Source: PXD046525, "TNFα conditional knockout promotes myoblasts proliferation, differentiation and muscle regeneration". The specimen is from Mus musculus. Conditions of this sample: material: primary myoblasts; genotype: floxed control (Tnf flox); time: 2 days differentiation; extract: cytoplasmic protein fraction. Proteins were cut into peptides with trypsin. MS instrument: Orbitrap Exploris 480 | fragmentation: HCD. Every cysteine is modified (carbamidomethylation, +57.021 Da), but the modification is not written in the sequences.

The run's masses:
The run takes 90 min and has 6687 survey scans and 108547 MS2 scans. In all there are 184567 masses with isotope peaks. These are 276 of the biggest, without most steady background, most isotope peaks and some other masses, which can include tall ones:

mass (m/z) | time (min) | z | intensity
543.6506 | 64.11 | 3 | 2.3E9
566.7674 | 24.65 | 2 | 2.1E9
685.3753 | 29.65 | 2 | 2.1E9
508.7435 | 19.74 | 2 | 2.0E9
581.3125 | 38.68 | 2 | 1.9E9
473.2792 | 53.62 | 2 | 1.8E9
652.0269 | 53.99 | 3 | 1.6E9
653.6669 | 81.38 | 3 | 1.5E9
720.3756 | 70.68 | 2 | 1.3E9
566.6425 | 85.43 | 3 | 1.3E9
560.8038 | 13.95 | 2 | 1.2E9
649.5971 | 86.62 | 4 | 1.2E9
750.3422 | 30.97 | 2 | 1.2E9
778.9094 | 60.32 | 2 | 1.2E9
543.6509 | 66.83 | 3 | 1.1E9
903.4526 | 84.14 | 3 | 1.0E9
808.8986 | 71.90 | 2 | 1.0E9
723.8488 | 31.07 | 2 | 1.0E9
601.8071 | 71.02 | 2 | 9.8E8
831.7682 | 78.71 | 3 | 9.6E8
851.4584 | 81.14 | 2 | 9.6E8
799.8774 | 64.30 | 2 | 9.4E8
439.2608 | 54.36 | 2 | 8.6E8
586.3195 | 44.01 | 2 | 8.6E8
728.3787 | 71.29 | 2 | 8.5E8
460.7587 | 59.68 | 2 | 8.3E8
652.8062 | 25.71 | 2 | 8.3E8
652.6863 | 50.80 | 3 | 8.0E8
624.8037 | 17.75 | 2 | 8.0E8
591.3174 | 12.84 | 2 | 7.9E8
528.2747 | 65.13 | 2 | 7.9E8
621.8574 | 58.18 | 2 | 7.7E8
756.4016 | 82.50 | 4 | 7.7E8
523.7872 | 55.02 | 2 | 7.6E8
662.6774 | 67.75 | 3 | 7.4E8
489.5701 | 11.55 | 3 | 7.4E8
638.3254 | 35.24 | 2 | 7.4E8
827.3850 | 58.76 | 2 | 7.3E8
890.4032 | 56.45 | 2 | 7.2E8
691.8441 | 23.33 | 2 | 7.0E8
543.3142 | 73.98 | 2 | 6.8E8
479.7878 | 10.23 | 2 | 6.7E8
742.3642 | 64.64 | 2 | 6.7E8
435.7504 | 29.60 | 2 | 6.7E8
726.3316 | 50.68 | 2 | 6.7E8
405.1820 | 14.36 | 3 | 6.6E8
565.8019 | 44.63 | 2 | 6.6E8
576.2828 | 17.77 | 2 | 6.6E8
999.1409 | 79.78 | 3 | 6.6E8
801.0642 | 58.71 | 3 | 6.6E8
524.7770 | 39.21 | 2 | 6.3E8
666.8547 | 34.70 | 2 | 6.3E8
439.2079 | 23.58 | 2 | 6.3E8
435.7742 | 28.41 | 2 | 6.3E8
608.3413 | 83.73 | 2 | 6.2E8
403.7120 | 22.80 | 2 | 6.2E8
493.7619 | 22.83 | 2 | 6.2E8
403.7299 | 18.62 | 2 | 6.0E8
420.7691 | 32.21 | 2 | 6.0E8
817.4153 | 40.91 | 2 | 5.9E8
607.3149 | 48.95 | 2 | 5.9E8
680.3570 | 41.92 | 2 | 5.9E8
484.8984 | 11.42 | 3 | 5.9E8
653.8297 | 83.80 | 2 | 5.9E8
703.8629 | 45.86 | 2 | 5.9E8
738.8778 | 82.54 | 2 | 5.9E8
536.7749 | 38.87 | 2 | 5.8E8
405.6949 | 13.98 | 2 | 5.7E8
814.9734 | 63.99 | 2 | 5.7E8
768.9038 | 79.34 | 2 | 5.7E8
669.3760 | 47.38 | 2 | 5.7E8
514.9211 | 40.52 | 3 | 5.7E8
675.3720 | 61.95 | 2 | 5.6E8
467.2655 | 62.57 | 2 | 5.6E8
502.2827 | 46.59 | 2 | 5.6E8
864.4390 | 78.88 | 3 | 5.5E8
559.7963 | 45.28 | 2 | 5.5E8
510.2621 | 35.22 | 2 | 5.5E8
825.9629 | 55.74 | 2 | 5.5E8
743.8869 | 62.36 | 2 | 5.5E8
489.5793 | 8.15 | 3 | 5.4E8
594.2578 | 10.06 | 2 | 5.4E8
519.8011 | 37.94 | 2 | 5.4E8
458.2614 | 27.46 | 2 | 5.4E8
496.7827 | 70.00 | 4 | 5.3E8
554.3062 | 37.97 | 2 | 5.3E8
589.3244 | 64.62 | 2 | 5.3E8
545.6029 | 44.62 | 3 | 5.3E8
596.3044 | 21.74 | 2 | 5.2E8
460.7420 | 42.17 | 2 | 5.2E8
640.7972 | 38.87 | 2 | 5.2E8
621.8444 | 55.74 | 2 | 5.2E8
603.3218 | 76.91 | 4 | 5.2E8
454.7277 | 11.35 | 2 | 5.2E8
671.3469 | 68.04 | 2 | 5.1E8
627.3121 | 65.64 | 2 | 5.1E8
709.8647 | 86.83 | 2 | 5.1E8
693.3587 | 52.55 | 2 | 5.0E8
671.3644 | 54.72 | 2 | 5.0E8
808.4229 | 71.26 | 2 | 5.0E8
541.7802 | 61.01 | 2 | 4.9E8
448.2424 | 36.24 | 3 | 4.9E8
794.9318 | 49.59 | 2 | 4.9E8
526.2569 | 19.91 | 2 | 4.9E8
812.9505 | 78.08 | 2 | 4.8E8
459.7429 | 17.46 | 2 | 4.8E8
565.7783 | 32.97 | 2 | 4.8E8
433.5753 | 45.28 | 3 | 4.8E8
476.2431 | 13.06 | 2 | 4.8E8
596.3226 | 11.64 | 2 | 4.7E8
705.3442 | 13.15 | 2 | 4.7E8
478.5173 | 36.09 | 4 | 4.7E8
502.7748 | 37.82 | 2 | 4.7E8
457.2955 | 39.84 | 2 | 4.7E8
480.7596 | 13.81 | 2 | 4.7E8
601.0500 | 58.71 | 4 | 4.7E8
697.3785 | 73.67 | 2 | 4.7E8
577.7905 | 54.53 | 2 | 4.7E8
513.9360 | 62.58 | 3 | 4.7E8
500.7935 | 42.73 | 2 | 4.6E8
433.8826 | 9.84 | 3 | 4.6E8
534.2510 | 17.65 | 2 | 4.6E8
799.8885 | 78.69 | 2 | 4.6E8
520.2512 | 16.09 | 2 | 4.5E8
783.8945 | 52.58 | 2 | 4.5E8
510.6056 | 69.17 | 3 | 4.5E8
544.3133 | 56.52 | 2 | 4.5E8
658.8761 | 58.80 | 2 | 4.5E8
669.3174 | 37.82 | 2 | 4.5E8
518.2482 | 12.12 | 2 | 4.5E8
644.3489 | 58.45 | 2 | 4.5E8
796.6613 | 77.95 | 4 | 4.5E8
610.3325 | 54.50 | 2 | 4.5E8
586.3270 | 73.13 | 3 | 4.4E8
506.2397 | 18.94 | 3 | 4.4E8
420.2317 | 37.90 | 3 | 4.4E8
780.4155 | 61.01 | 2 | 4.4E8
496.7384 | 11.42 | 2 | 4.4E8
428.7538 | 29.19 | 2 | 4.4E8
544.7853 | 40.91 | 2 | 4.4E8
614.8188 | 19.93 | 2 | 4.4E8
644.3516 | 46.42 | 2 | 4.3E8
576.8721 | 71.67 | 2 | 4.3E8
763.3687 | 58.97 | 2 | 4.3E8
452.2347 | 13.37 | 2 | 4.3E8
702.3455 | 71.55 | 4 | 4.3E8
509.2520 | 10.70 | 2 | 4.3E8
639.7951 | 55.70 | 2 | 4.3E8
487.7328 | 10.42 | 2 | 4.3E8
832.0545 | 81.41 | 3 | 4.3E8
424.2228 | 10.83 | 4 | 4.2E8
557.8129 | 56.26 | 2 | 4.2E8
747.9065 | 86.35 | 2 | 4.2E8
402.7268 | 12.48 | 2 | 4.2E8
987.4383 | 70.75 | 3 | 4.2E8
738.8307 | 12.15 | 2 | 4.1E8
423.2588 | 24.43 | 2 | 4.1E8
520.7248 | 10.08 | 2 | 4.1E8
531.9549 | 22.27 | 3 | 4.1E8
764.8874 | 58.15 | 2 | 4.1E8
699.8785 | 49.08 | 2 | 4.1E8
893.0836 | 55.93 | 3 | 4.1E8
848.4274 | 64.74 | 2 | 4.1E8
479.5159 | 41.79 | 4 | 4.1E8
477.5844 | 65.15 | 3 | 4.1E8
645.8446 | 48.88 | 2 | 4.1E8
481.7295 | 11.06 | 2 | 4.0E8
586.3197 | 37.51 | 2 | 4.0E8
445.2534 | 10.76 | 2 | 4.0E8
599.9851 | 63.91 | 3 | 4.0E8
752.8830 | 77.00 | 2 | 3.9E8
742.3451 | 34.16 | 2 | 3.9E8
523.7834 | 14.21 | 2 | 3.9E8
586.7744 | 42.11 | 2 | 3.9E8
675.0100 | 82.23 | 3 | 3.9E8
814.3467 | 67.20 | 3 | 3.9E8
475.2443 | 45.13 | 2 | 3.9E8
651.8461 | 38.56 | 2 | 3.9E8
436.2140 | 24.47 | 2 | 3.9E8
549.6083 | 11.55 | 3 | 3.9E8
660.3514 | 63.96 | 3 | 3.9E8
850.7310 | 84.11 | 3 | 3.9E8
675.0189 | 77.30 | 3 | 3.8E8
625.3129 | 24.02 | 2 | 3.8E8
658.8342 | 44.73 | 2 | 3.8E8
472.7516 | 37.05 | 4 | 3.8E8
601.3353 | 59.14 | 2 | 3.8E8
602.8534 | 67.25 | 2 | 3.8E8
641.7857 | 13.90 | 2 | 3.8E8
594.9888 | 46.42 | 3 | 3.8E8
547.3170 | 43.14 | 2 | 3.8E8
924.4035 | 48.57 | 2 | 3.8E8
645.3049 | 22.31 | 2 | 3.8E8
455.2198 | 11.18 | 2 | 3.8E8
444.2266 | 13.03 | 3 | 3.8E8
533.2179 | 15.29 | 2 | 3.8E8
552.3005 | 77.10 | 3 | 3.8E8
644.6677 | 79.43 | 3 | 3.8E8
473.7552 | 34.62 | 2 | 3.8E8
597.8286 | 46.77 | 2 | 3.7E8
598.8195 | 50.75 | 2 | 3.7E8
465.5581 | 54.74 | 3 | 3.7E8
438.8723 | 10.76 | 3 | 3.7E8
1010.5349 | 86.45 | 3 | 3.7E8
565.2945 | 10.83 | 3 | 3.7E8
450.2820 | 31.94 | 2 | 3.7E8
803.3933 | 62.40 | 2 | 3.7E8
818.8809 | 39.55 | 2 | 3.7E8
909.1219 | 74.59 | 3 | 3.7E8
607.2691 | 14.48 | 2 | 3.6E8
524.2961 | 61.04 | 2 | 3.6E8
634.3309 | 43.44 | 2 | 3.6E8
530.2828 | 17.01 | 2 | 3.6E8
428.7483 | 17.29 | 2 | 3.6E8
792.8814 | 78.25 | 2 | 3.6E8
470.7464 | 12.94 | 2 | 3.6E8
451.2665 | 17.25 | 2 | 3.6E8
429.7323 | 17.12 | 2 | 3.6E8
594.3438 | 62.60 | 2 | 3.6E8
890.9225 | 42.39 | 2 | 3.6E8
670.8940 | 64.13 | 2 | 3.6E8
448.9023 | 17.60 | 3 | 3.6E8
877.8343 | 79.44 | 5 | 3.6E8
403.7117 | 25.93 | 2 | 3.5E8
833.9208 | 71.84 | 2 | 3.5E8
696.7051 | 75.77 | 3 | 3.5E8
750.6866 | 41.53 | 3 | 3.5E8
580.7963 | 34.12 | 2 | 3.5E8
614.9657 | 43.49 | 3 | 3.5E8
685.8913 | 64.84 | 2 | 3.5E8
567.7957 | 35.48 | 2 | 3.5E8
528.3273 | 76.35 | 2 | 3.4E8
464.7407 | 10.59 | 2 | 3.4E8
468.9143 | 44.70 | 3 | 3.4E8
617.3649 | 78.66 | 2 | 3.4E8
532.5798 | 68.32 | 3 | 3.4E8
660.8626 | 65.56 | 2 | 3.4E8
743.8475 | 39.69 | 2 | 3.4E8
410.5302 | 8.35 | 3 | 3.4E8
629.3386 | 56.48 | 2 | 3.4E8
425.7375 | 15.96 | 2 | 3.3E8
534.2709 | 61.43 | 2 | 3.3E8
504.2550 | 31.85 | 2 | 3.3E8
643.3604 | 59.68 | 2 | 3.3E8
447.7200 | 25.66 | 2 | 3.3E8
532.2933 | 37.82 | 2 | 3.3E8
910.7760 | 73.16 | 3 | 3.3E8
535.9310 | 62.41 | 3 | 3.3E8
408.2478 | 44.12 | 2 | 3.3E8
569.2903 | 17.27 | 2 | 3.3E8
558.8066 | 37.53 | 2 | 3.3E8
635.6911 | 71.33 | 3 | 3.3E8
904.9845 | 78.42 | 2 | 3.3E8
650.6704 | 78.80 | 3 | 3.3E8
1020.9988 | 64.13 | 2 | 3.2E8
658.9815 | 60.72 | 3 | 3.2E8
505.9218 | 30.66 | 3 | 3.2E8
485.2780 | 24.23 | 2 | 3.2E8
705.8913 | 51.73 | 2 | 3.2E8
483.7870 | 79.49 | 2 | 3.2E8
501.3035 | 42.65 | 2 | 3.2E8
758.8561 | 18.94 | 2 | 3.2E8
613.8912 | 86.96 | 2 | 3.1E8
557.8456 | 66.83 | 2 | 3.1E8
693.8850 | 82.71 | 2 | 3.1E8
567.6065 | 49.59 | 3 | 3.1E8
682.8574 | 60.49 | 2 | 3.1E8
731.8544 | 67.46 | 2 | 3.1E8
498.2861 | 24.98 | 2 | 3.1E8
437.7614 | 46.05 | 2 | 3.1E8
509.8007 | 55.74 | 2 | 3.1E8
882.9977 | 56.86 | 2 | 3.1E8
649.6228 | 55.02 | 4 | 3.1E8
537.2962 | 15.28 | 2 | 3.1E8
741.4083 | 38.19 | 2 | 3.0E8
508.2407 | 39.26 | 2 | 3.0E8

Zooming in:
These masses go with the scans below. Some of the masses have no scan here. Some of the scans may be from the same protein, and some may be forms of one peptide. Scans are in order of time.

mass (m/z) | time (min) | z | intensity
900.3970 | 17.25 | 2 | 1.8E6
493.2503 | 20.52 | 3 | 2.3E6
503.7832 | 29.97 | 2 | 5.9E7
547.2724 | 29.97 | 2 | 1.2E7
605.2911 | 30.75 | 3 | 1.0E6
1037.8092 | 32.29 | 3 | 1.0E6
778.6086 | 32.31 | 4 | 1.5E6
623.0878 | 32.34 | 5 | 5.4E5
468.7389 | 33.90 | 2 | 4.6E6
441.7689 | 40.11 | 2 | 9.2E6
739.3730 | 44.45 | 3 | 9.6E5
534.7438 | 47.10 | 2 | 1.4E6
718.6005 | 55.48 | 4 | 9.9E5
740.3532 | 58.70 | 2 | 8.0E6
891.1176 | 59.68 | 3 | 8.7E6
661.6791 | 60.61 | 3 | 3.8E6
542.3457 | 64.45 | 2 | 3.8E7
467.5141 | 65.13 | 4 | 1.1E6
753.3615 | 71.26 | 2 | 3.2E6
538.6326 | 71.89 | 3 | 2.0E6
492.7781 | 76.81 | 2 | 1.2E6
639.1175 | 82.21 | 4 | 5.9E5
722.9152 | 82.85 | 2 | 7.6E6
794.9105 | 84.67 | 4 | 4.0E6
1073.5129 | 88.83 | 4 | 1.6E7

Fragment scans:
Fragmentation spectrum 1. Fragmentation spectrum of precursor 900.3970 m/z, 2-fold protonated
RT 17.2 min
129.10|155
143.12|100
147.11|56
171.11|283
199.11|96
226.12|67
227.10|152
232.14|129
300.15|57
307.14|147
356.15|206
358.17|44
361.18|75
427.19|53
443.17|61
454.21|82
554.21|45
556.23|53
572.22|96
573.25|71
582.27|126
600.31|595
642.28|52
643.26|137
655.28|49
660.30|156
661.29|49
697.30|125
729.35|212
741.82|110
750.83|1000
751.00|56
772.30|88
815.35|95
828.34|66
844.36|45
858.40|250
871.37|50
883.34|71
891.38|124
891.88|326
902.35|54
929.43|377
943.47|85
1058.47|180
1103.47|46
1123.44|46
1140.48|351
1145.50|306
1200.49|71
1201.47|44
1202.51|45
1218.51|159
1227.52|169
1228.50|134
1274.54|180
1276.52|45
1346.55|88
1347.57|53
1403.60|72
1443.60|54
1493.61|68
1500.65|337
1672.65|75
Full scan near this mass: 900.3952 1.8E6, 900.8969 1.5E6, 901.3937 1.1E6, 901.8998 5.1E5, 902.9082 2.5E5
Peaks accounted for: y1-18 129.10; y1 147.11; b2-18 226.12; b2-17 227.10; y2 307.14; b3 358.17; b4-18 427.19; y3 454.21; b5-17 556.23; y4 582.27; b6-18 642.28; b6-17 643.26; b6 660.30; y5 697.30; y6 828.34; prec-18(2+) 891.38; prec-17(2+) 891.88; b10 1103.47; y9-17 1123.44; y9 1140.48; b11-18 1200.49; b11-17 1201.47; b11 1218.51; y10 1227.52; b13 1493.61
Best match: KDNSQSPSQMDQFCK, high
Protein: Ras-related protein Rab-32 (Rab32, Q9CZE3)
Probably co-isolated: VAEPEESEAEEPAAEGR, 2+, precursor 900.40. Ions: b2 171.11; y2 232.14; b3 300.15; y3 361.18; y6 600.31; y7 729.35; y8 858.40; b8 871.37; y9 929.43; y10 1058.47; y11 1145.50; y12 1274.54; y13 1403.60; y14 1500.65

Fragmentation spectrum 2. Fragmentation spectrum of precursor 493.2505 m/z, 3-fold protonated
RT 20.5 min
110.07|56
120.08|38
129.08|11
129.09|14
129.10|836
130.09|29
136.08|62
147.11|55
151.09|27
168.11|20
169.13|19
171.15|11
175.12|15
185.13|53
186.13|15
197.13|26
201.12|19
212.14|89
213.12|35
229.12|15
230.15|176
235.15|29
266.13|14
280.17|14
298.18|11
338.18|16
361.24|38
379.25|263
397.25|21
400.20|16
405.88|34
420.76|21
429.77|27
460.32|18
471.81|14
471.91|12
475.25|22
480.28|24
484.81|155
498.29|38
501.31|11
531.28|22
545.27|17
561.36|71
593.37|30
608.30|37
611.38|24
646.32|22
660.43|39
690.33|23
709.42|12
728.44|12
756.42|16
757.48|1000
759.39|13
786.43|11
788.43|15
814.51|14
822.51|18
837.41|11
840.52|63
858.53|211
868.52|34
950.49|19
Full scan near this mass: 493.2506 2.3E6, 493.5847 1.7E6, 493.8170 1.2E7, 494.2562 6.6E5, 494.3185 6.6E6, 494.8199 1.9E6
Peaks accounted for: immonium H 110.07; immonium F 120.08; immonium Y 136.08; y1 175.12; a2 235.15; y2 338.18; b3 400.20; y9(3+) 405.88; y3 475.25; y9(2+) 608.30; y5 690.33; y6 837.41; y7 950.49
Best match: YVHQLFSQHYR, high
Protein: Ras-related protein Rab-32 (Rab32, Q9CZE3)
Probably co-isolated: KTPVTVTLK, 2+, precursor 493.82. Ions: y1 147.11; b2 230.15; y3 361.24; y4 460.32; y5 561.36; y6 660.43; y7 757.48; b8 840.52; y8 858.53

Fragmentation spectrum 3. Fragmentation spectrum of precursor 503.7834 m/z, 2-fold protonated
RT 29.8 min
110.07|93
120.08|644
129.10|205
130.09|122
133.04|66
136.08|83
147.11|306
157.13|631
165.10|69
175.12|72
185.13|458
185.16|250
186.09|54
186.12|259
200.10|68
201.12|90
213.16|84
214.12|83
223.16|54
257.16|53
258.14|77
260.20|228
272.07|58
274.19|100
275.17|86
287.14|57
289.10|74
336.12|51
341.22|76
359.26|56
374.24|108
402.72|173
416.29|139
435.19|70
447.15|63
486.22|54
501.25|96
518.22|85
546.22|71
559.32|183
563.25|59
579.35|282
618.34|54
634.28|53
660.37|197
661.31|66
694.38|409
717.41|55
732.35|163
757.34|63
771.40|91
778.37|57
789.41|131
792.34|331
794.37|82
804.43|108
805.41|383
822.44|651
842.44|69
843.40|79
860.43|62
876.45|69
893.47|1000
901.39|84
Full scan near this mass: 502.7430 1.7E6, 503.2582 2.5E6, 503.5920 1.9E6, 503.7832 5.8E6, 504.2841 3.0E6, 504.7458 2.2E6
Peaks accounted for: y1-18 129.10; y1-17 130.09; immonium Y 136.08; y1 147.11; a2 157.13; b2 185.13; VL-28 internal 185.16; AQ internal 200.10; VL internal 213.16; y2 260.20; DYG internal 336.12; y3 359.26; y7-18(2+) 402.72; y4 416.29; DYGV internal 435.19; y5 579.35; y6 694.38; y7-18 804.43; y7-17 805.41; y7 822.44; b8-18 842.44; y8-17 876.45; y8 893.47
Best match: IAQDYGVLK, very high
Protein: Peroxiredoxin-1 (Prdx1, P35700)

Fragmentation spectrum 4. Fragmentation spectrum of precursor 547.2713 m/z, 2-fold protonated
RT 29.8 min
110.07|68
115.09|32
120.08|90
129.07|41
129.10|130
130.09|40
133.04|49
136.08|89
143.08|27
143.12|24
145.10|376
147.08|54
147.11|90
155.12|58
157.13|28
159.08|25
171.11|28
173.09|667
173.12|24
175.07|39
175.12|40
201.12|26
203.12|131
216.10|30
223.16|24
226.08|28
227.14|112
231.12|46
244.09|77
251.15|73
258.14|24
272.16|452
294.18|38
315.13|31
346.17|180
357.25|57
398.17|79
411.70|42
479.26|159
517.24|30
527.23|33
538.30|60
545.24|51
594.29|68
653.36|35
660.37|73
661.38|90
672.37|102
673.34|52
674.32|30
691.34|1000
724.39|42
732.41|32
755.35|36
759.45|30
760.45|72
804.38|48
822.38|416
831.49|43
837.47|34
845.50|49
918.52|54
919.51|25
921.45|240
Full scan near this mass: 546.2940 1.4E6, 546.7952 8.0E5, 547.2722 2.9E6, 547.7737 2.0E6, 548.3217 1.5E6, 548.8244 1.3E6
Peaks accounted for: immonium F 120.08; y1-18 129.10; y1-17 130.09; AV-28 internal 143.12; a2 145.10; y1 147.11; AV internal 171.11; b2 173.09; VM-28 internal 203.12; VM internal 231.12; b3 272.16; y2 294.18; y6(2+) 346.17; PDGQ internal 398.17; y7(2+) 411.70; y4 479.26; PDGQF internal 545.24; y5 594.29; y6 691.34; y7 822.38; y8 921.45
Best match: TAVMPDGQFK, very high
Protein: Peroxiredoxin-1 (Prdx1, P35700)

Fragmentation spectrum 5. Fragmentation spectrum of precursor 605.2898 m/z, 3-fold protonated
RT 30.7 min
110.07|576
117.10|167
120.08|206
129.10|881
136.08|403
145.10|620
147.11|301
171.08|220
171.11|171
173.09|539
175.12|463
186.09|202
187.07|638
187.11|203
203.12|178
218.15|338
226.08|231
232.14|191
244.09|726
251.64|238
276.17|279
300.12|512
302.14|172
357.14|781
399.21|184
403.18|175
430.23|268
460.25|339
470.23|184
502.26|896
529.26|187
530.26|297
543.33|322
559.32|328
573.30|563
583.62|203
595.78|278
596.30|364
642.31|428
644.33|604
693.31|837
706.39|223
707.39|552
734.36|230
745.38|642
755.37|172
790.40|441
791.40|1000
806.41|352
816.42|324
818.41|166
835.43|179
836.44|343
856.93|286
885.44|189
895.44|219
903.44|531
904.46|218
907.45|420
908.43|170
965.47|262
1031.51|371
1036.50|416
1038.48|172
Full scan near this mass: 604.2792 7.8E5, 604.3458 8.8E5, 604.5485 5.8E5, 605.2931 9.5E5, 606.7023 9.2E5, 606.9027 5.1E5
Peaks accounted for: b2 171.08; y1 175.12; GEG-18 internal 226.08; GEG internal 244.09; y4(2+) 251.64; y2 276.17; b3 300.12; b4 357.14; b5 470.23; y4 502.26; y5 573.30; y6 644.33; y7 745.38; y8 816.42; y9-18 885.44; y9 903.44; y11 1031.51
Best match: (+42.01)-AGEGLGQQGASATAAPETR, high
Protein: Ras-related protein Rab-32 (Rab32, Q9CZE3)

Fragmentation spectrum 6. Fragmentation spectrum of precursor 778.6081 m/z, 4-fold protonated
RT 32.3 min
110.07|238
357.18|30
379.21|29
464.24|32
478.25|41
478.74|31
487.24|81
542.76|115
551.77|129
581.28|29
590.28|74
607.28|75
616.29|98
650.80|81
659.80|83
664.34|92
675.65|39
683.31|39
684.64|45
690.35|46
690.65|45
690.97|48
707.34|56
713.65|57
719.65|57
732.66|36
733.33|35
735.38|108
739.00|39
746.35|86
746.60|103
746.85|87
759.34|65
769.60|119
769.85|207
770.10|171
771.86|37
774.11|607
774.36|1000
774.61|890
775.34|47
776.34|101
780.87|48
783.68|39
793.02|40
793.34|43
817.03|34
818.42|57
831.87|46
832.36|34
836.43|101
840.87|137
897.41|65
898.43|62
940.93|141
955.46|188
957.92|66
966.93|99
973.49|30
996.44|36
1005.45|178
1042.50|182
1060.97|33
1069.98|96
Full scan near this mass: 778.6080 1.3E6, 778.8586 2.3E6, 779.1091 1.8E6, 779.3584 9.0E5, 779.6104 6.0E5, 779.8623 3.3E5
Peaks accounted for: immonium H 110.07; AGEV internal 357.18; y3 379.21; b8(2+) 487.24; b9-18(2+) 542.76; b9(2+) 551.77; y11-18(2+) 581.28; y11(2+) 590.28; b10-18(2+) 607.28; b10(2+) 616.29; b11-18(2+) 650.80; b11(2+) 659.80; y6 664.34; y13(2+) 683.31; b6-18 690.35; b18(3+) 690.65; b12-18(2+) 707.34; y20(3+) 713.65; b19(3+) 719.65; y7 735.38; y27(4+) 746.35; y27(4+) M+1 746.60; y27(4+) M+2 746.85; y21(3+) 759.34; b13-18(2+) 771.86; prec-18(4+) 774.11; prec-17(4+) 774.36; prec-17(4+) M+1 774.61; y15(2+) 776.34; b13(2+) 780.87; b21(3+) 793.02; b7-18 818.42; y16-18(2+) 831.87; y16-17(2+) 832.36; b7 836.43; y16(2+) 840.87; y17(2+) 897.41; y18(2+) 940.93; y9 955.46; b17-18(2+) 957.92; b17(2+) 966.93; b8 973.49; y19-18(2+) 996.44; y19(2+) 1005.45; y10 1042.50; y20-18(2+) 1060.97; y20(2+) 1069.98
Best match: EPERPVQHEESIEGEADHSGYAGEVGFR, very high
Protein: Ubiquitin recognition factor in ER-associated degradation protein 1 (Ufd1, P70362)

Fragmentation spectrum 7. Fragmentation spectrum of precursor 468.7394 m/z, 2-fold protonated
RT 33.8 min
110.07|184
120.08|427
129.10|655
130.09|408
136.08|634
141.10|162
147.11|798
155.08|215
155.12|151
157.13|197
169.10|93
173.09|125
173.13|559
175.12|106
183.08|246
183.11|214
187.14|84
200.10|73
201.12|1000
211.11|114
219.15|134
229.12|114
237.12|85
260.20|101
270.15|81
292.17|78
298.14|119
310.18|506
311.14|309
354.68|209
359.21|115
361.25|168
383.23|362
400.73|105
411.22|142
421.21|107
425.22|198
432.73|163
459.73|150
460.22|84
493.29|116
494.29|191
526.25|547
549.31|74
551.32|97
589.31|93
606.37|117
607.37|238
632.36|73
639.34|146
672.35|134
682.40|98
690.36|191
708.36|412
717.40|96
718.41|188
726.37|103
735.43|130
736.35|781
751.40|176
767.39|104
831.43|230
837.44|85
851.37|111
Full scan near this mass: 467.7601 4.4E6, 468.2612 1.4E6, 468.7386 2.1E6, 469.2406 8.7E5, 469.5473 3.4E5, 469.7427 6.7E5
Peaks accounted for: y1-18 129.10; y1-17 130.09; immonium Y 136.08; y1 147.11; a2 201.12; b2-18 211.11; b2 229.12; a3 270.15; y2-18 292.17; b3 298.14; y2 310.18; y6(2+) 354.68; a4 383.23; b4 411.22; y3-18 421.21; prec-18(2+) 459.73; prec-17(2+) 460.22; y4 526.25; y5 639.34; y6 708.36
Best match: DIS(-18.01)LSEYK, high
Protein: Peroxiredoxin-1 (Prdx1, P35700)

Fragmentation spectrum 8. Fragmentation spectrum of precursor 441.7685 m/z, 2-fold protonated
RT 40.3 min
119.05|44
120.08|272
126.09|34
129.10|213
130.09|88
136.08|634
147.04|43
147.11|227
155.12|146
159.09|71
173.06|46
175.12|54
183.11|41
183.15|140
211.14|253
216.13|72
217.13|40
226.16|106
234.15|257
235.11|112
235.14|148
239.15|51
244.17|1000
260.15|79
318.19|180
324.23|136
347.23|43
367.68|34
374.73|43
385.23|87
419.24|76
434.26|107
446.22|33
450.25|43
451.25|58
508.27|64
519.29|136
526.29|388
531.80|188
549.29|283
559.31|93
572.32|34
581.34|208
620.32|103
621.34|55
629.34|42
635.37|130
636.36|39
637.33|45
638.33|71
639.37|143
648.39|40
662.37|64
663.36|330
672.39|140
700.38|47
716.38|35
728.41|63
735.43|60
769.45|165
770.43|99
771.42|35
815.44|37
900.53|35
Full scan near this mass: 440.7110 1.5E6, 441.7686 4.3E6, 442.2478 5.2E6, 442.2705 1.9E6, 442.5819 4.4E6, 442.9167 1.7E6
Peaks accounted for: y1-18 129.10; y1-17 130.09; y1 147.11; a2 183.15; b2 211.14; y2-18 226.16; y2 244.17; b3 324.23; y7(2+) 385.23; y4 446.22; PLISD internal 526.29; y5 559.31; b6 639.37; y6 672.39; y7 769.45
Best match: IPLISDPK, very high
Protein: Peroxiredoxin-1 (Prdx1, P35700)

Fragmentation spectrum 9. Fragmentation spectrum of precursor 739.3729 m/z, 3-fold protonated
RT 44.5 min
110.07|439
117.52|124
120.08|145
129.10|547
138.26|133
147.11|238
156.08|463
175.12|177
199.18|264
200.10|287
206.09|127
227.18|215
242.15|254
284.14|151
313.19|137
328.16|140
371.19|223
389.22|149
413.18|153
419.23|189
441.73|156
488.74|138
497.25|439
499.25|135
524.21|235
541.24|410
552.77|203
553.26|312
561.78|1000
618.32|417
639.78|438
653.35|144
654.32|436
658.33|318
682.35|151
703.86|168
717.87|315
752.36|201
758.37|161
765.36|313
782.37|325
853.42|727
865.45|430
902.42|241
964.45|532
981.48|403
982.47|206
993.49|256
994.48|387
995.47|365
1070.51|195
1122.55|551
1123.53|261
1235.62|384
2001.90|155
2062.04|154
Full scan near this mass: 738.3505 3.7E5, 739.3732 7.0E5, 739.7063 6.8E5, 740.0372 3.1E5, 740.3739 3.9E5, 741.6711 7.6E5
Peaks accounted for: immonium H 110.07; y1 156.08; QA internal 200.10; IQ internal 242.15; y2 284.14; LQA internal 313.19; EIQ internal 371.19; y3 413.18; b8-17(2+) 488.74; b8(2+) 497.25; QELQ internal 499.25; y4-17 524.21; y4 541.24; b9-18(2+) 552.77; b9-17(2+) 553.26; b9(2+) 561.78; b10(2+) 618.32; y5 654.32; b11(2+) 682.35; b12(2+) 717.87; b6 752.36; y6-17 765.36; y6 782.37; y7 853.42; b7 865.45; y8-17 964.45; y8 981.48; b9 1122.55; b10 1235.62
Best match: KLHDEEIQELQAQIQEQH, very high
Protein: Vimentin (Vim, P20152)

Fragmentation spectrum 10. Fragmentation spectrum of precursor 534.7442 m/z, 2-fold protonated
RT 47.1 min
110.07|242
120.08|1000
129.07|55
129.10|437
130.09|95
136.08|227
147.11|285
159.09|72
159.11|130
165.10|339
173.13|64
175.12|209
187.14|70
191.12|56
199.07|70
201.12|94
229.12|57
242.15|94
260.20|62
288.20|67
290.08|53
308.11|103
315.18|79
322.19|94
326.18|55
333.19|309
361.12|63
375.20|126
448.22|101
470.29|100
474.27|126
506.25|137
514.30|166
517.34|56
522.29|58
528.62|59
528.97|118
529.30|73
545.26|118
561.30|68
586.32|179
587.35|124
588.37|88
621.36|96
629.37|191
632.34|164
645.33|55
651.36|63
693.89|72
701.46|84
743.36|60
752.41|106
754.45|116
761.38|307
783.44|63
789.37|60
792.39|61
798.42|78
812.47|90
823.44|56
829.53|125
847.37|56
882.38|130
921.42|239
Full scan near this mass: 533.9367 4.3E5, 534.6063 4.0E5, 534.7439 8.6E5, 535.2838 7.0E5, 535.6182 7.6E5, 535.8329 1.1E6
Peaks accounted for: immonium F 120.08; y1-18 129.10; y1-17 130.09; y1 147.11; immonium W 159.09; b2 308.11; y2-18 315.18; y2 333.19; CEA internal 361.12; y3 448.22; y4 561.30; y5 632.34; y6-18 743.36; y6 761.38; y7 921.42
Best match: FCEALDWK, very high
Protein: Adhesion G protein-coupled receptor L2 (Adgrl2, Q8JZZ7)
Probably co-isolated: EDAMVEFVK, 2+, precursor 534.26. Ions: y4 522.29; y5 621.36; y6 752.41; y7 823.44

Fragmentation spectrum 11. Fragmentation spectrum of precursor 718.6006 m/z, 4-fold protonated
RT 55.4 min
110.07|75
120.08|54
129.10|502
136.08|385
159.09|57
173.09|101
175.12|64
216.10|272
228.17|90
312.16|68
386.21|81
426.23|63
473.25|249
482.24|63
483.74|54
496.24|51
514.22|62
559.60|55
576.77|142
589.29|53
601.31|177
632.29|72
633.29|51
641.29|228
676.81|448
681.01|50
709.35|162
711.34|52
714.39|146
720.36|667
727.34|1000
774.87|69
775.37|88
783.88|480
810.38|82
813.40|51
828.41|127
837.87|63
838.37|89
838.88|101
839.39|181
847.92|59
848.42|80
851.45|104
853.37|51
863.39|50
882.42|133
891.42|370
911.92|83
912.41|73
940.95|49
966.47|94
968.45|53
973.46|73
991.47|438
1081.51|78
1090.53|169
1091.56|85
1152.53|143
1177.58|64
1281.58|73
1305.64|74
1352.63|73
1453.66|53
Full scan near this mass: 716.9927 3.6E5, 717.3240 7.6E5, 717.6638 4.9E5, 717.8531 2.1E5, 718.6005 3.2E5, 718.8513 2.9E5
Peaks accounted for: immonium H 110.07; immonium Y 136.08; AT internal 173.09; y1 175.12; SQ internal 216.10; b2 228.17; y3 386.21; y7(2+) 426.23; y4 473.25; y8(2+) 483.74; b9(2+) 496.24; PEATD internal 514.22; y10(2+) 576.77; b11(2+) 589.29; y5 601.31; y11-18(2+) 632.29; y11(2+) 641.29; y12(2+) 676.81; y6 714.39; y13(2+) 727.34; y14-18(2+) 774.87; y14-17(2+) 775.37; y14(2+) 783.88; b8 828.41; y15-17(2+) 839.39; y15(2+) 847.92; y15(2+) M+1 848.42; y7 851.45; y16-18(2+) 882.42; y16(2+) 891.42; y17(2+) 940.95; y8 966.47; b9-18 973.46; b9 991.47; y9 1081.51; b10 1090.53; y10 1152.53; b11 1177.58; y11 1281.58; b12 1305.64; y12 1352.63; y13 1453.66
Best match: VKPEATDSYVSQLTAEADDHLQSPNR, very high
Protein: Adhesion G protein-coupled receptor L2 (Adgrl2, Q8JZZ7)

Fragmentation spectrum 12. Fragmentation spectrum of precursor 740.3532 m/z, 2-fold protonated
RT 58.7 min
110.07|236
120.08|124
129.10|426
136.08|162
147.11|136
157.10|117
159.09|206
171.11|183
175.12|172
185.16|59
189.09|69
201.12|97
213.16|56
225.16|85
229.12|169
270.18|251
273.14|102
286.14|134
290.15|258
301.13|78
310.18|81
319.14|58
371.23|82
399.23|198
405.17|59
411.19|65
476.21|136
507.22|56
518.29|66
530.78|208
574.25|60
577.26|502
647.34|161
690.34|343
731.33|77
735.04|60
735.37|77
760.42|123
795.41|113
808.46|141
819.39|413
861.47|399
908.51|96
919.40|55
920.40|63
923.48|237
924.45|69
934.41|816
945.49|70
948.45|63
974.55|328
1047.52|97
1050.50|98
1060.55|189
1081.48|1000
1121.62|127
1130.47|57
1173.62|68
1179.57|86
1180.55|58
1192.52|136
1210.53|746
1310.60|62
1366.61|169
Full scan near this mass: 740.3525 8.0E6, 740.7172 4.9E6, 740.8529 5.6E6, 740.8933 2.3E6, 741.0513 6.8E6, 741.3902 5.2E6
Peaks accounted for: immonium F 120.08; GV-28 internal 129.10; GV internal 157.10; b2 171.11; y1 175.12; VE-28 internal 201.12; VE internal 229.12; b3 270.18; GVE internal 286.14; y2 290.15; a4 371.23; b4 399.23; y3 405.17; y4 476.21; y5 577.26; y6 690.34; y7 819.39; y8 934.41; y9 1081.48; y10-18 1192.52; y10 1210.53; y12 1366.61
Best match: LGVEFDEITADDR, very high
Protein: Fatty acid-binding protein, adipocyte (Fabp4, P04117)
Probably co-isolated: STGNFLTLSQAVDK, 2+, precursor 740.89. Ions: y1 147.11; b2 189.09; b5 507.22; y6 647.34; y7 760.42; y8 861.47; y9 974.55; y10 1121.62

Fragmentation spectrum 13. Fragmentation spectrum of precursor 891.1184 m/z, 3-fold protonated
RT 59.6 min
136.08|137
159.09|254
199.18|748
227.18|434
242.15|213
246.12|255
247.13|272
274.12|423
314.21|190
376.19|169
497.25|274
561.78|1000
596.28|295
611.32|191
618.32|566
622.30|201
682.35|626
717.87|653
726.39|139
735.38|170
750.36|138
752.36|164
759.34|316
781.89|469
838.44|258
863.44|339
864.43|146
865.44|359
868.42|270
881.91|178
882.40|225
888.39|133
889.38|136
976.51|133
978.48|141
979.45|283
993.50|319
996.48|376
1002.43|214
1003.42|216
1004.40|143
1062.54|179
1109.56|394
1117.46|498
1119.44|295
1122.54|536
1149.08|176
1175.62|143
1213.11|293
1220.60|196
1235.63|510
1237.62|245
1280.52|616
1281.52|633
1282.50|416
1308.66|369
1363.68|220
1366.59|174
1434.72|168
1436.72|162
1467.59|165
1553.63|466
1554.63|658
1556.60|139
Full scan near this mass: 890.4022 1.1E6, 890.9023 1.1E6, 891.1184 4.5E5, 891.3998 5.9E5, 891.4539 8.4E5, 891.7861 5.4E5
Compared with scan 9, the neutral mass is about 455.24 Da heavier. The peaks in common include scan 9's b7, b8(2+), b9, b9(2+), b10, b10(2+), b11(2+) and b12(2+). Moved by the same mass: that scan's y1 to 611.32 (y5 here), y3 to 868.42 (y7 here), y4 to 996.48 (y8 here), y5 to 1109.56 (y9 here), y6 to 1237.62 (y10 here).
Peaks accounted for: IQ internal 242.15; y2 247.13; b8(2+) 497.25; b9(2+) 561.78; y5 611.32; b10(2+) 618.32; b11(2+) 682.35; b12(2+) 717.87; b6 752.36; b13(2+) 781.89; b14(2+) 838.44; b7 865.44; y7 868.42; y8-17 979.45; b8 993.50; y8 996.48; y9 1109.56; b9 1122.54; b19(2+) 1149.08; b20(2+) 1213.11; y10-17 1220.60; b10 1235.63; y10 1237.62; y11 1308.66; b11 1363.68; b12 1434.72; y12 1436.72
Best match: KLHDEEIQELQAQIQEQHVQID, very high
Protein: Vimentin (Vim, P20152)

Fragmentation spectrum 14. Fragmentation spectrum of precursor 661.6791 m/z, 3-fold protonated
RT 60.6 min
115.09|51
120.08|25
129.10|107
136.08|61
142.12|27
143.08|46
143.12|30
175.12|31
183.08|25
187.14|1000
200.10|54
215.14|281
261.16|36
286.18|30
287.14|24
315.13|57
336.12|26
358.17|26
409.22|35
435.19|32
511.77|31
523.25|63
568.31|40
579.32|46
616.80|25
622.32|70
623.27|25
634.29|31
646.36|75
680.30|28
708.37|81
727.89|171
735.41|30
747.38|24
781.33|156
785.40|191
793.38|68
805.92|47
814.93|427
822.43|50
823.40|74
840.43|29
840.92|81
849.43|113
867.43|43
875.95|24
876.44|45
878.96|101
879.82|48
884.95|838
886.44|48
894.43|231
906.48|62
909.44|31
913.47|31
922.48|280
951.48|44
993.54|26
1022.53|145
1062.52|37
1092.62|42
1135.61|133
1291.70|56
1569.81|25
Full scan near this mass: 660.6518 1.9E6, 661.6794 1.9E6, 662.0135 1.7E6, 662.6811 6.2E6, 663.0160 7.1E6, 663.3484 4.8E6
Peaks accounted for: immonium F 120.08; immonium Y 136.08; y1 175.12; a2 187.14; AQ internal 200.10; b2 215.14; b3 286.18; AQD internal 315.13; DYG internal 336.12; y3 409.22; DYGV internal 435.19; y9(2+) 511.77; y10(2+) 568.31; y5 579.32; y12(2+) 646.36; y6 708.37; y13(2+) 727.89; y14(2+) 785.40; y7 823.40; y15-18(2+) 840.43; y15-17(2+) 840.92; y15(2+) 849.43; y16-18(2+) 875.95; y16(2+) 884.95; y8 894.43; y9 1022.53; y10 1135.61; y12 1291.70; y14 1569.81
Best match: TIAQDYGVLKADEGISFR, very high
Protein: Peroxiredoxin-1 (Prdx1, P35700)

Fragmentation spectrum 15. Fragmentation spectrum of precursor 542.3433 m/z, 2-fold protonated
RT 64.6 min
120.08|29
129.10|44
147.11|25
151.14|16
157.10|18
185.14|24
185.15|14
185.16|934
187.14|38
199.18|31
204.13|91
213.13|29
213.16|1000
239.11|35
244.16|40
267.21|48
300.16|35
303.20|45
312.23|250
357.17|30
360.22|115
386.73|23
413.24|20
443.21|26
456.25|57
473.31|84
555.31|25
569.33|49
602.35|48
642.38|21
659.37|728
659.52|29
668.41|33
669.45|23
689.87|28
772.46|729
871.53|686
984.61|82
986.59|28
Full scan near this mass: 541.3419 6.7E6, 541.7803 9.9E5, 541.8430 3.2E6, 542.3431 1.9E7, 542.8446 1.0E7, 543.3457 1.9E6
Peaks accounted for: y1-18 129.10; y1 147.11; GV internal 157.10; a2 185.16; y2 204.13; b2 213.16; IGE internal 300.16; y3 303.20; b3 312.23; GELG internal 357.17; y4 360.22; y8(2+) 386.73; IGEL internal 413.24; y5 473.31; y6 602.35; y7 659.37; y8 772.46; y9 871.53; y10 984.61
Best match: VLVIGELGVGK, very high
Protein: Ras-related protein Rab-32 (Rab32, Q9CZE3)

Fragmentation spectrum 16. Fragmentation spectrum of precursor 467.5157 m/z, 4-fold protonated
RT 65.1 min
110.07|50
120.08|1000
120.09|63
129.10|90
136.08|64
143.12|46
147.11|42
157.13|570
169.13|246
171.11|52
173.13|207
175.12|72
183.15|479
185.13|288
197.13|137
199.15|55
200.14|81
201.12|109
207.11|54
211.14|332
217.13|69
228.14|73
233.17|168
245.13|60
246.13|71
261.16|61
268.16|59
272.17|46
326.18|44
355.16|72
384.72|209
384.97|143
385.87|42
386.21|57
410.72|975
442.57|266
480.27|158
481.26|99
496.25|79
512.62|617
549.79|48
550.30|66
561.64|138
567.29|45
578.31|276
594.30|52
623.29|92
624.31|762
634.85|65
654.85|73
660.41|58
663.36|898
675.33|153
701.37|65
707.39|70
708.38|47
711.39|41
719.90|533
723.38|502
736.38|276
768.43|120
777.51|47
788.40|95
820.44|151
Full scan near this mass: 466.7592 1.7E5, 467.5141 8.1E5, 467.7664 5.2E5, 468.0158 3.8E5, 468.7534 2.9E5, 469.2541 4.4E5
Peaks accounted for: immonium H 110.07; immonium F 120.08; immonium Y 136.08; LG-28 internal 143.12; a2 157.13; LG internal 171.11; y1 175.12; PL-28 internal 183.15; b2 185.13; PL internal 211.14; FP-28 internal 217.13; GLG internal 228.14; LF-28 internal 233.17; FP internal 245.13; LF internal 261.16; PLG internal 268.16; y2 272.17; y14(4+) 384.72; y14(4+) M+1 384.97; y10(3+) 385.87; y10(3+) M+1 386.21; y12(3+) 442.57; y13(3+) 480.27; y8(2+) 481.26; y14(3+) 512.62; y9(2+) 549.79; y15(3+) 561.64; y10(2+) 578.31; y11(2+) 634.85; y12-17(2+) 654.85; y12(2+) 663.36; b14-18(2+) 711.39; y13(2+) 719.90; y14(2+) 768.43
Best match: ALFPLGLGHAAEYVRPR, very high
Protein: Ubiquinone biosynthesis monooxygenase COQ6, mitochondrial (Coq6, Q8R1S0)

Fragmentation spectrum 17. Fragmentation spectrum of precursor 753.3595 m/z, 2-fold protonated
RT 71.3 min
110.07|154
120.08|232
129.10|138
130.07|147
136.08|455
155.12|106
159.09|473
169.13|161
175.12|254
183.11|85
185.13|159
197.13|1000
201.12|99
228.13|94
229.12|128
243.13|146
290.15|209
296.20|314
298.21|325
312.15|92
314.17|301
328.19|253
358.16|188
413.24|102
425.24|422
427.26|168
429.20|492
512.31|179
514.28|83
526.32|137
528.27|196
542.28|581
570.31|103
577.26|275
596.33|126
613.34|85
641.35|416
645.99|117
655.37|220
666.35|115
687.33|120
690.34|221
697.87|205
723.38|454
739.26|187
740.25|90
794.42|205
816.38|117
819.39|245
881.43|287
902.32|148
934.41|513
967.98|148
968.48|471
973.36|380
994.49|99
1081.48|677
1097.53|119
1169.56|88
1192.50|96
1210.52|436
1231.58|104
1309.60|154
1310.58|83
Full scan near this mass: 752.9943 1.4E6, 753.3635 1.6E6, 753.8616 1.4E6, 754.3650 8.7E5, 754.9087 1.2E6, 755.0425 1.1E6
Against scan 12, the neutral mass is about 26.01 Da heavier. The peaks in common include scan 12's y1, y2, y5, y6, y7, y8, y9 and y10. Shifted by that mass: that scan's b2 to 197.13, b3 to 296.20, b4 to 425.24.
Peaks accounted for: immonium F 120.08; a2 169.13; y1 175.12; b2 197.13; y2 290.15; b3 296.20; DEI internal 358.16; b4 425.24; y5 577.26; b6 687.33; y6 690.34; b7 816.38; y7 819.39; y8 934.41; y9 1081.48; y10 1210.52; y11 1309.60
Best match: (+26.02)-LGVEFDEITADDR, high
Protein: Fatty acid-binding protein, adipocyte (Fabp4, P04117)

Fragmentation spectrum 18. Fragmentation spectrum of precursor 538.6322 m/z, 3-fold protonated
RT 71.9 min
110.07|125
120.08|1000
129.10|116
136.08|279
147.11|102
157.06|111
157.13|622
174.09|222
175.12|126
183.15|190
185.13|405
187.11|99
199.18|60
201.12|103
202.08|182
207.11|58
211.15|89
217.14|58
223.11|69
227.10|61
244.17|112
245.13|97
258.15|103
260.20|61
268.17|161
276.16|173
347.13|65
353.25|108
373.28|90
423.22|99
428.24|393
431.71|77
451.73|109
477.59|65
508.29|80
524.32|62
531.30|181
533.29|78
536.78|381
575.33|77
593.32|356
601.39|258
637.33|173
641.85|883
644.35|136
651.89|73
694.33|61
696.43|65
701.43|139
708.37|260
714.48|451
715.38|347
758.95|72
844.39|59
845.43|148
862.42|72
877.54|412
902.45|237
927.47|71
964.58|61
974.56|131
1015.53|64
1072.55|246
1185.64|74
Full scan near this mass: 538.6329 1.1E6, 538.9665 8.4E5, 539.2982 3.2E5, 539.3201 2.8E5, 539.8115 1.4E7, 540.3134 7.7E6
Compared with scan 16, this peptide measures about 253.16 Da lighter. Shared peaks include that scan's b2 and y1. Moved by the same mass, divided by the ion's charge: that scan's y9(2+) to 423.22 (y7(2+) here), y10(2+) to 451.73 (y8(2+) here), y12(2+) to 536.78 (y10(2+) here), y13(2+) to 593.32 (y11(2+) here), y14(2+) to 641.85 (y12(2+) here).
Peaks accounted for: immonium H 110.07; immonium F 120.08; immonium Y 136.08; a2 157.13; y1 175.12; PL-28 internal 183.15; b2 185.13; PL internal 211.15; FP-28 internal 217.14; FP internal 245.13; PLG internal 268.17; y7(2+) 423.22; y12(3+) 428.24; y8(2+) 451.73; b5-18 524.32; y10(2+) 536.78; PLGLGH internal 575.33; y11(2+) 593.32; y5 637.33; y12(2+) 641.85; y6 708.37; y13(2+) 715.38; y7 845.43; y8 902.45; y9 1015.53; y10 1072.55; y11 1185.64
Best match: ALFPLGLGHAAEYVR, very high
Protein: Ubiquinone biosynthesis monooxygenase COQ6, mitochondrial (Coq6, Q8R1S0)

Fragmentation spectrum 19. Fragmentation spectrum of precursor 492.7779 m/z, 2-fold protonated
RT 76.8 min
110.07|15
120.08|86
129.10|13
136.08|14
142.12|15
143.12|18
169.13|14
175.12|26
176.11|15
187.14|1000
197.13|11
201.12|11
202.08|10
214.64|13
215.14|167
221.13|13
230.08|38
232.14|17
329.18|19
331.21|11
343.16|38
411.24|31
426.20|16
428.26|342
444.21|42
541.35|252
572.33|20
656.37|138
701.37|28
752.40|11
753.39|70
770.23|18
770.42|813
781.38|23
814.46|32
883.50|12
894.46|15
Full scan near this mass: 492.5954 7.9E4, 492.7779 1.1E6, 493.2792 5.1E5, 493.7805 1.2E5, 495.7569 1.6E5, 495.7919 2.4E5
Peaks accounted for: y1 175.12; a2 187.14; b2-18 197.13; ND-28 internal 202.08; y4(2+) 214.64; b2 215.14; ND internal 230.08; y2 232.14; b3 329.18; y3 331.21; IND internal 343.16; y4-17 411.24; b4-18 426.20; y4 428.26; b4 444.21; y5 541.35; y6 656.37; y7-18 752.40; y7-17 753.39; y7 770.42; y8 883.50
Best match: TINDLPVGR, moderate; else TLNDLPVGR, very low
Mass alone cannot separate the I and L versions.
Protein: Peroxiredoxin-1 (Prdx1, P35700) (or a close relative)

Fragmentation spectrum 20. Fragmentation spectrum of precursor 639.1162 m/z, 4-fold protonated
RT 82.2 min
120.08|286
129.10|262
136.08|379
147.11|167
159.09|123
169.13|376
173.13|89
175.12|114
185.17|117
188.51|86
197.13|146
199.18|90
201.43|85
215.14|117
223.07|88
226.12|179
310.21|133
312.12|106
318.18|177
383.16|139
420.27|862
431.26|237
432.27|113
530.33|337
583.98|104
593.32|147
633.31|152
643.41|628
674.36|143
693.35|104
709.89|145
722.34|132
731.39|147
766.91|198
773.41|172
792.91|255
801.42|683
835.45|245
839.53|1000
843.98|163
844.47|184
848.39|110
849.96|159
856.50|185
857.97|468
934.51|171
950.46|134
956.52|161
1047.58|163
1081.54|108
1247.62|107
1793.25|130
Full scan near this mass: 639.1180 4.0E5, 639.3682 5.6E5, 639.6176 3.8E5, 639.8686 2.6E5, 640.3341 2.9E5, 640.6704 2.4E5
Peaks accounted for: -
Best match: no confident match

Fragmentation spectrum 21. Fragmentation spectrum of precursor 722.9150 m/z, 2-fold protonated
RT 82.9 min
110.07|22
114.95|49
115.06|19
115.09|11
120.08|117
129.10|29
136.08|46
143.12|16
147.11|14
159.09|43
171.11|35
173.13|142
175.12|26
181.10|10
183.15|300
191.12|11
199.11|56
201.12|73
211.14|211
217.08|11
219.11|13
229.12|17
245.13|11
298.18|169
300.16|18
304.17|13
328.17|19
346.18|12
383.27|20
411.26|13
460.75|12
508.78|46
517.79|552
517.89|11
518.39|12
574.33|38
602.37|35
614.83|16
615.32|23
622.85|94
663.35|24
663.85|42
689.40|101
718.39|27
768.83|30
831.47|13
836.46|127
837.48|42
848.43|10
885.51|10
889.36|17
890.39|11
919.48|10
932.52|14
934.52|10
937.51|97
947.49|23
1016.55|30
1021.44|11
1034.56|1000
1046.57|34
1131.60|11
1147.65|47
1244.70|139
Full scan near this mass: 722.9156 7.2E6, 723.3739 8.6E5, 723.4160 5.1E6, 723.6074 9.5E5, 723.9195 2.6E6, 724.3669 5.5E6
Peaks accounted for: immonium F 120.08; PT-28 internal 171.11; a2 173.13; y1 175.12; PT-18 internal 181.10; LP-28 internal 183.15; PT internal 199.11; b2 201.12; LP internal 211.14; b3 298.18; PTF-18 internal 328.17; PTF internal 346.18; a4 383.27; b4 411.26; y8-17(2+) 460.75; y9-18(2+) 508.78; y9(2+) 517.79; y10(2+) 574.33; y5 602.37; y11(2+) 622.85; y6 689.40; y7 836.46; y8 937.51; y9-18 1016.55; y9 1034.56; y10 1147.65; y11 1244.70
Best match: SLPLPTFSSLNLR, very high
Protein: Vimentin (Vim, P20152)

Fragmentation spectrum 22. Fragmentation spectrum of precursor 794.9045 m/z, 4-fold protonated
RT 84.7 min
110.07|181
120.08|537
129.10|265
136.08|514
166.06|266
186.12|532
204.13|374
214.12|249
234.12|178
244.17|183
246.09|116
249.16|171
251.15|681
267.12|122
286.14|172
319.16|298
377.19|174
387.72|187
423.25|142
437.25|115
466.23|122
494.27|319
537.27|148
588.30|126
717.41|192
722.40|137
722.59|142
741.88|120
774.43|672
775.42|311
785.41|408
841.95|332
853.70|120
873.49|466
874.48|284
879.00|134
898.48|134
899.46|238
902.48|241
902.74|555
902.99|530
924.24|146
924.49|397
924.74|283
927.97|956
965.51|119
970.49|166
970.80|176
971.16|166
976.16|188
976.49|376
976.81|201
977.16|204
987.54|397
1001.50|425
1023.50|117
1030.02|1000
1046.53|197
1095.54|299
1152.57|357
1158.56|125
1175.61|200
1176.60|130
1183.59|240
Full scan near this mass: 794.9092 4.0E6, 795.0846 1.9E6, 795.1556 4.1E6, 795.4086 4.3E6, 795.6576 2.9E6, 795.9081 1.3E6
Peaks accounted for: immonium H 110.07; immonium F 120.08; y1-18 129.10; y2-18 186.12; y2 204.13; VN internal 214.12; NM internal 246.09; b2 251.15; GDI internal 286.14; y3 319.16; b8(2+) 387.72; b9(2+) 437.25; y4 466.23; b10(2+) 494.27; y5 537.27; b12(2+) 588.30; b7 717.41; y14(2+) 741.88; b8 774.43; y15(2+) 785.41; y16(2+) 841.95; b9 873.49; y17(2+) 899.46; y18(2+) 927.97; y29(3+) 976.16; y29(3+) M+1 976.49; b10 987.54; y19(2+) 1001.50; y20(2+) 1030.02; y10 1046.53; y21(2+) 1095.54; y22(2+) 1152.57; b12 1175.61; y11 1183.59
Best match: IHPLAGQGVNMGFGDISSLVHHLSTAAFN(+0.98)GK, very high
Protein: Ubiquinone biosynthesis monooxygenase COQ6, mitochondrial (Coq6, Q8R1S0)

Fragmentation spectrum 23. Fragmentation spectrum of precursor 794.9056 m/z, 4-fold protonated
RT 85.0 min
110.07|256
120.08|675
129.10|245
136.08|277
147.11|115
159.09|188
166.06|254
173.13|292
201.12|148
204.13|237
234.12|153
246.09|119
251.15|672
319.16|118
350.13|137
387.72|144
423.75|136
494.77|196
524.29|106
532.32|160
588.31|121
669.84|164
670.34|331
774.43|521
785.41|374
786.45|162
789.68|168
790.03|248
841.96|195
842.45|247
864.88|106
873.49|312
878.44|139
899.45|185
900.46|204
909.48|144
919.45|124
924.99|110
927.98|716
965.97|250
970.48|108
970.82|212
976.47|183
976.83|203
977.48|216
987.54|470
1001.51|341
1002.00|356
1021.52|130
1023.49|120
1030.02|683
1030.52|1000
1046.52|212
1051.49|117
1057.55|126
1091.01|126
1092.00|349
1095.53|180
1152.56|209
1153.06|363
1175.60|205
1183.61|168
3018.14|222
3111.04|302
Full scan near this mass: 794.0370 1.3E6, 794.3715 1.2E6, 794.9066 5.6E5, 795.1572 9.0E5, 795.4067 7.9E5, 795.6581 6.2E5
Same precursor as scan 22 and at about the same time. Shared peaks include scan 22's y15(2+), y16(2+), y17(2+), y18(2+), y19(2+), y20(2+), y21(2+) and y22(2+).
Peaks accounted for: immonium H 110.07; immonium F 120.08; y1-18 129.10; y1 147.11; IS-28 internal 173.13; IS internal 201.12; y2 204.13; NM internal 246.09; b2 251.15; y3 319.16; b8(2+) 387.72; PLAGQG internal 524.29; b5 532.32; b12(2+) 588.31; b8 774.43; y15(2+) 785.41; y16(2+) 841.96; y16(2+) M+1 842.45; b9 873.49; y17(2+) 899.45; y9 909.48; y18-17(2+) 919.45; y18(2+) 927.98; b10 987.54; y19(2+) 1001.51; y20-17(2+) 1021.52; y20(2+) 1030.02; y20(2+) M+1 1030.52; y10 1046.52; b21-17(2+) 1057.55; y21(2+) 1095.53; y22(2+) 1152.56; y22(2+) M+1 1153.06; b12 1175.60; y11 1183.61
Best match: IHPLAGQGVNMGFGDISSLVHHLSTAAFN(+0.98)GK, very high
Protein: Ubiquinone biosynthesis monooxygenase COQ6, mitochondrial (Coq6, Q8R1S0)

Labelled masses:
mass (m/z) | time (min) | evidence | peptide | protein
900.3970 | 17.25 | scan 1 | KDNSQSPSQMDQFCK | Rab32
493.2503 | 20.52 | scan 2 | YVHQLFSQHYR | Rab32
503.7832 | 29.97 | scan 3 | IAQDYGVLK | Prdx1
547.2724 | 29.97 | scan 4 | TAVMPDGQFK | Prdx1
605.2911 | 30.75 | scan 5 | (+42.01)-AGEGLGQQGASATAAPETR | Rab32
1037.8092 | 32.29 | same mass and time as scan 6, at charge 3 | EPERPVQHEESIEGEADHSGYAGEVGFR | Ufd1
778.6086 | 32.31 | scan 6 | EPERPVQHEESIEGEADHSGYAGEVGFR | Ufd1
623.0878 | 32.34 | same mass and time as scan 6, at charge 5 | EPERPVQHEESIEGEADHSGYAGEVGFR | Ufd1
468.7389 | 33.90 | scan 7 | DIS(-18.01)LSEYK | Prdx1
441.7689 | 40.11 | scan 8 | IPLISDPK | Prdx1
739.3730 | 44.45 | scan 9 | KLHDEEIQELQAQIQEQH | Vim
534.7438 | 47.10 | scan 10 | FCEALDWK | Adgrl2
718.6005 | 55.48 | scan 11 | VKPEATDSYVSQLTAEADDHLQSPNR | Adgrl2
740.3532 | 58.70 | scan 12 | LGVEFDEITADDR | Fabp4
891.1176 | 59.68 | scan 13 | KLHDEEIQELQAQIQEQHVQID | Vim
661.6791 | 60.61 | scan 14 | TIAQDYGVLKADEGISFR | Prdx1
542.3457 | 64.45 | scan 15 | VLVIGELGVGK | Rab32
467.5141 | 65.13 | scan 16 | ALFPLGLGHAAEYVRPR | Coq6
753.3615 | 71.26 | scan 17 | (+26.02)-LGVEFDEITADDR | Fabp4
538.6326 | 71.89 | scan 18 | ALFPLGLGHAAEYVR | Coq6
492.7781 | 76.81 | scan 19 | TINDLPVGR (I or L uncertain) | Prdx1 (or a close relative)
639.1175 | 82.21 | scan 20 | unassigned | -
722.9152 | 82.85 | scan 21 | SLPLPTFSSLNLR | Vim
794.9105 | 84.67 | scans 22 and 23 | IHPLAGQGVNMGFGDISSLVHHLSTAAFN(+0.98)GK | Coq6
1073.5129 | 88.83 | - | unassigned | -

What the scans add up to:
- Scans 1, 2, 5 and 15: 4 peptides of Ras-related protein Rab-32 (Rab32, Q9CZE3). These scans cover residues 2-20, 26-36, 43-53 and 147-161 of its 223 residues.
- Scans 3, 4, 7, 8, 14 and 19: 6 peptides of Peroxiredoxin-1 (Prdx1, P35700). These scans cover residues 18-35, 102-109, 111-128 and 143-151 of its 199 residues. 1 of the peptides could also come from a close relative.
- Scans 9, 13 and 21: 3 peptides of Vimentin (Vim, P20152). These scans cover residues 236-257 and 412-424 of its 466 residues.
- Scans 10 and 11: 2 peptides of Adhesion G protein-coupled receptor L2 (Adgrl2, Q8JZZ7). These scans cover residues 472-479 and 1371-1396 of its 1487 residues.
- Scans 16, 18, 22 and 23: 3 peptides of Ubiquinone biosynthesis monooxygenase COQ6, mitochondrial (Coq6, Q8R1S0). These scans cover residues 352-368 and 379-409 of its 476 residues.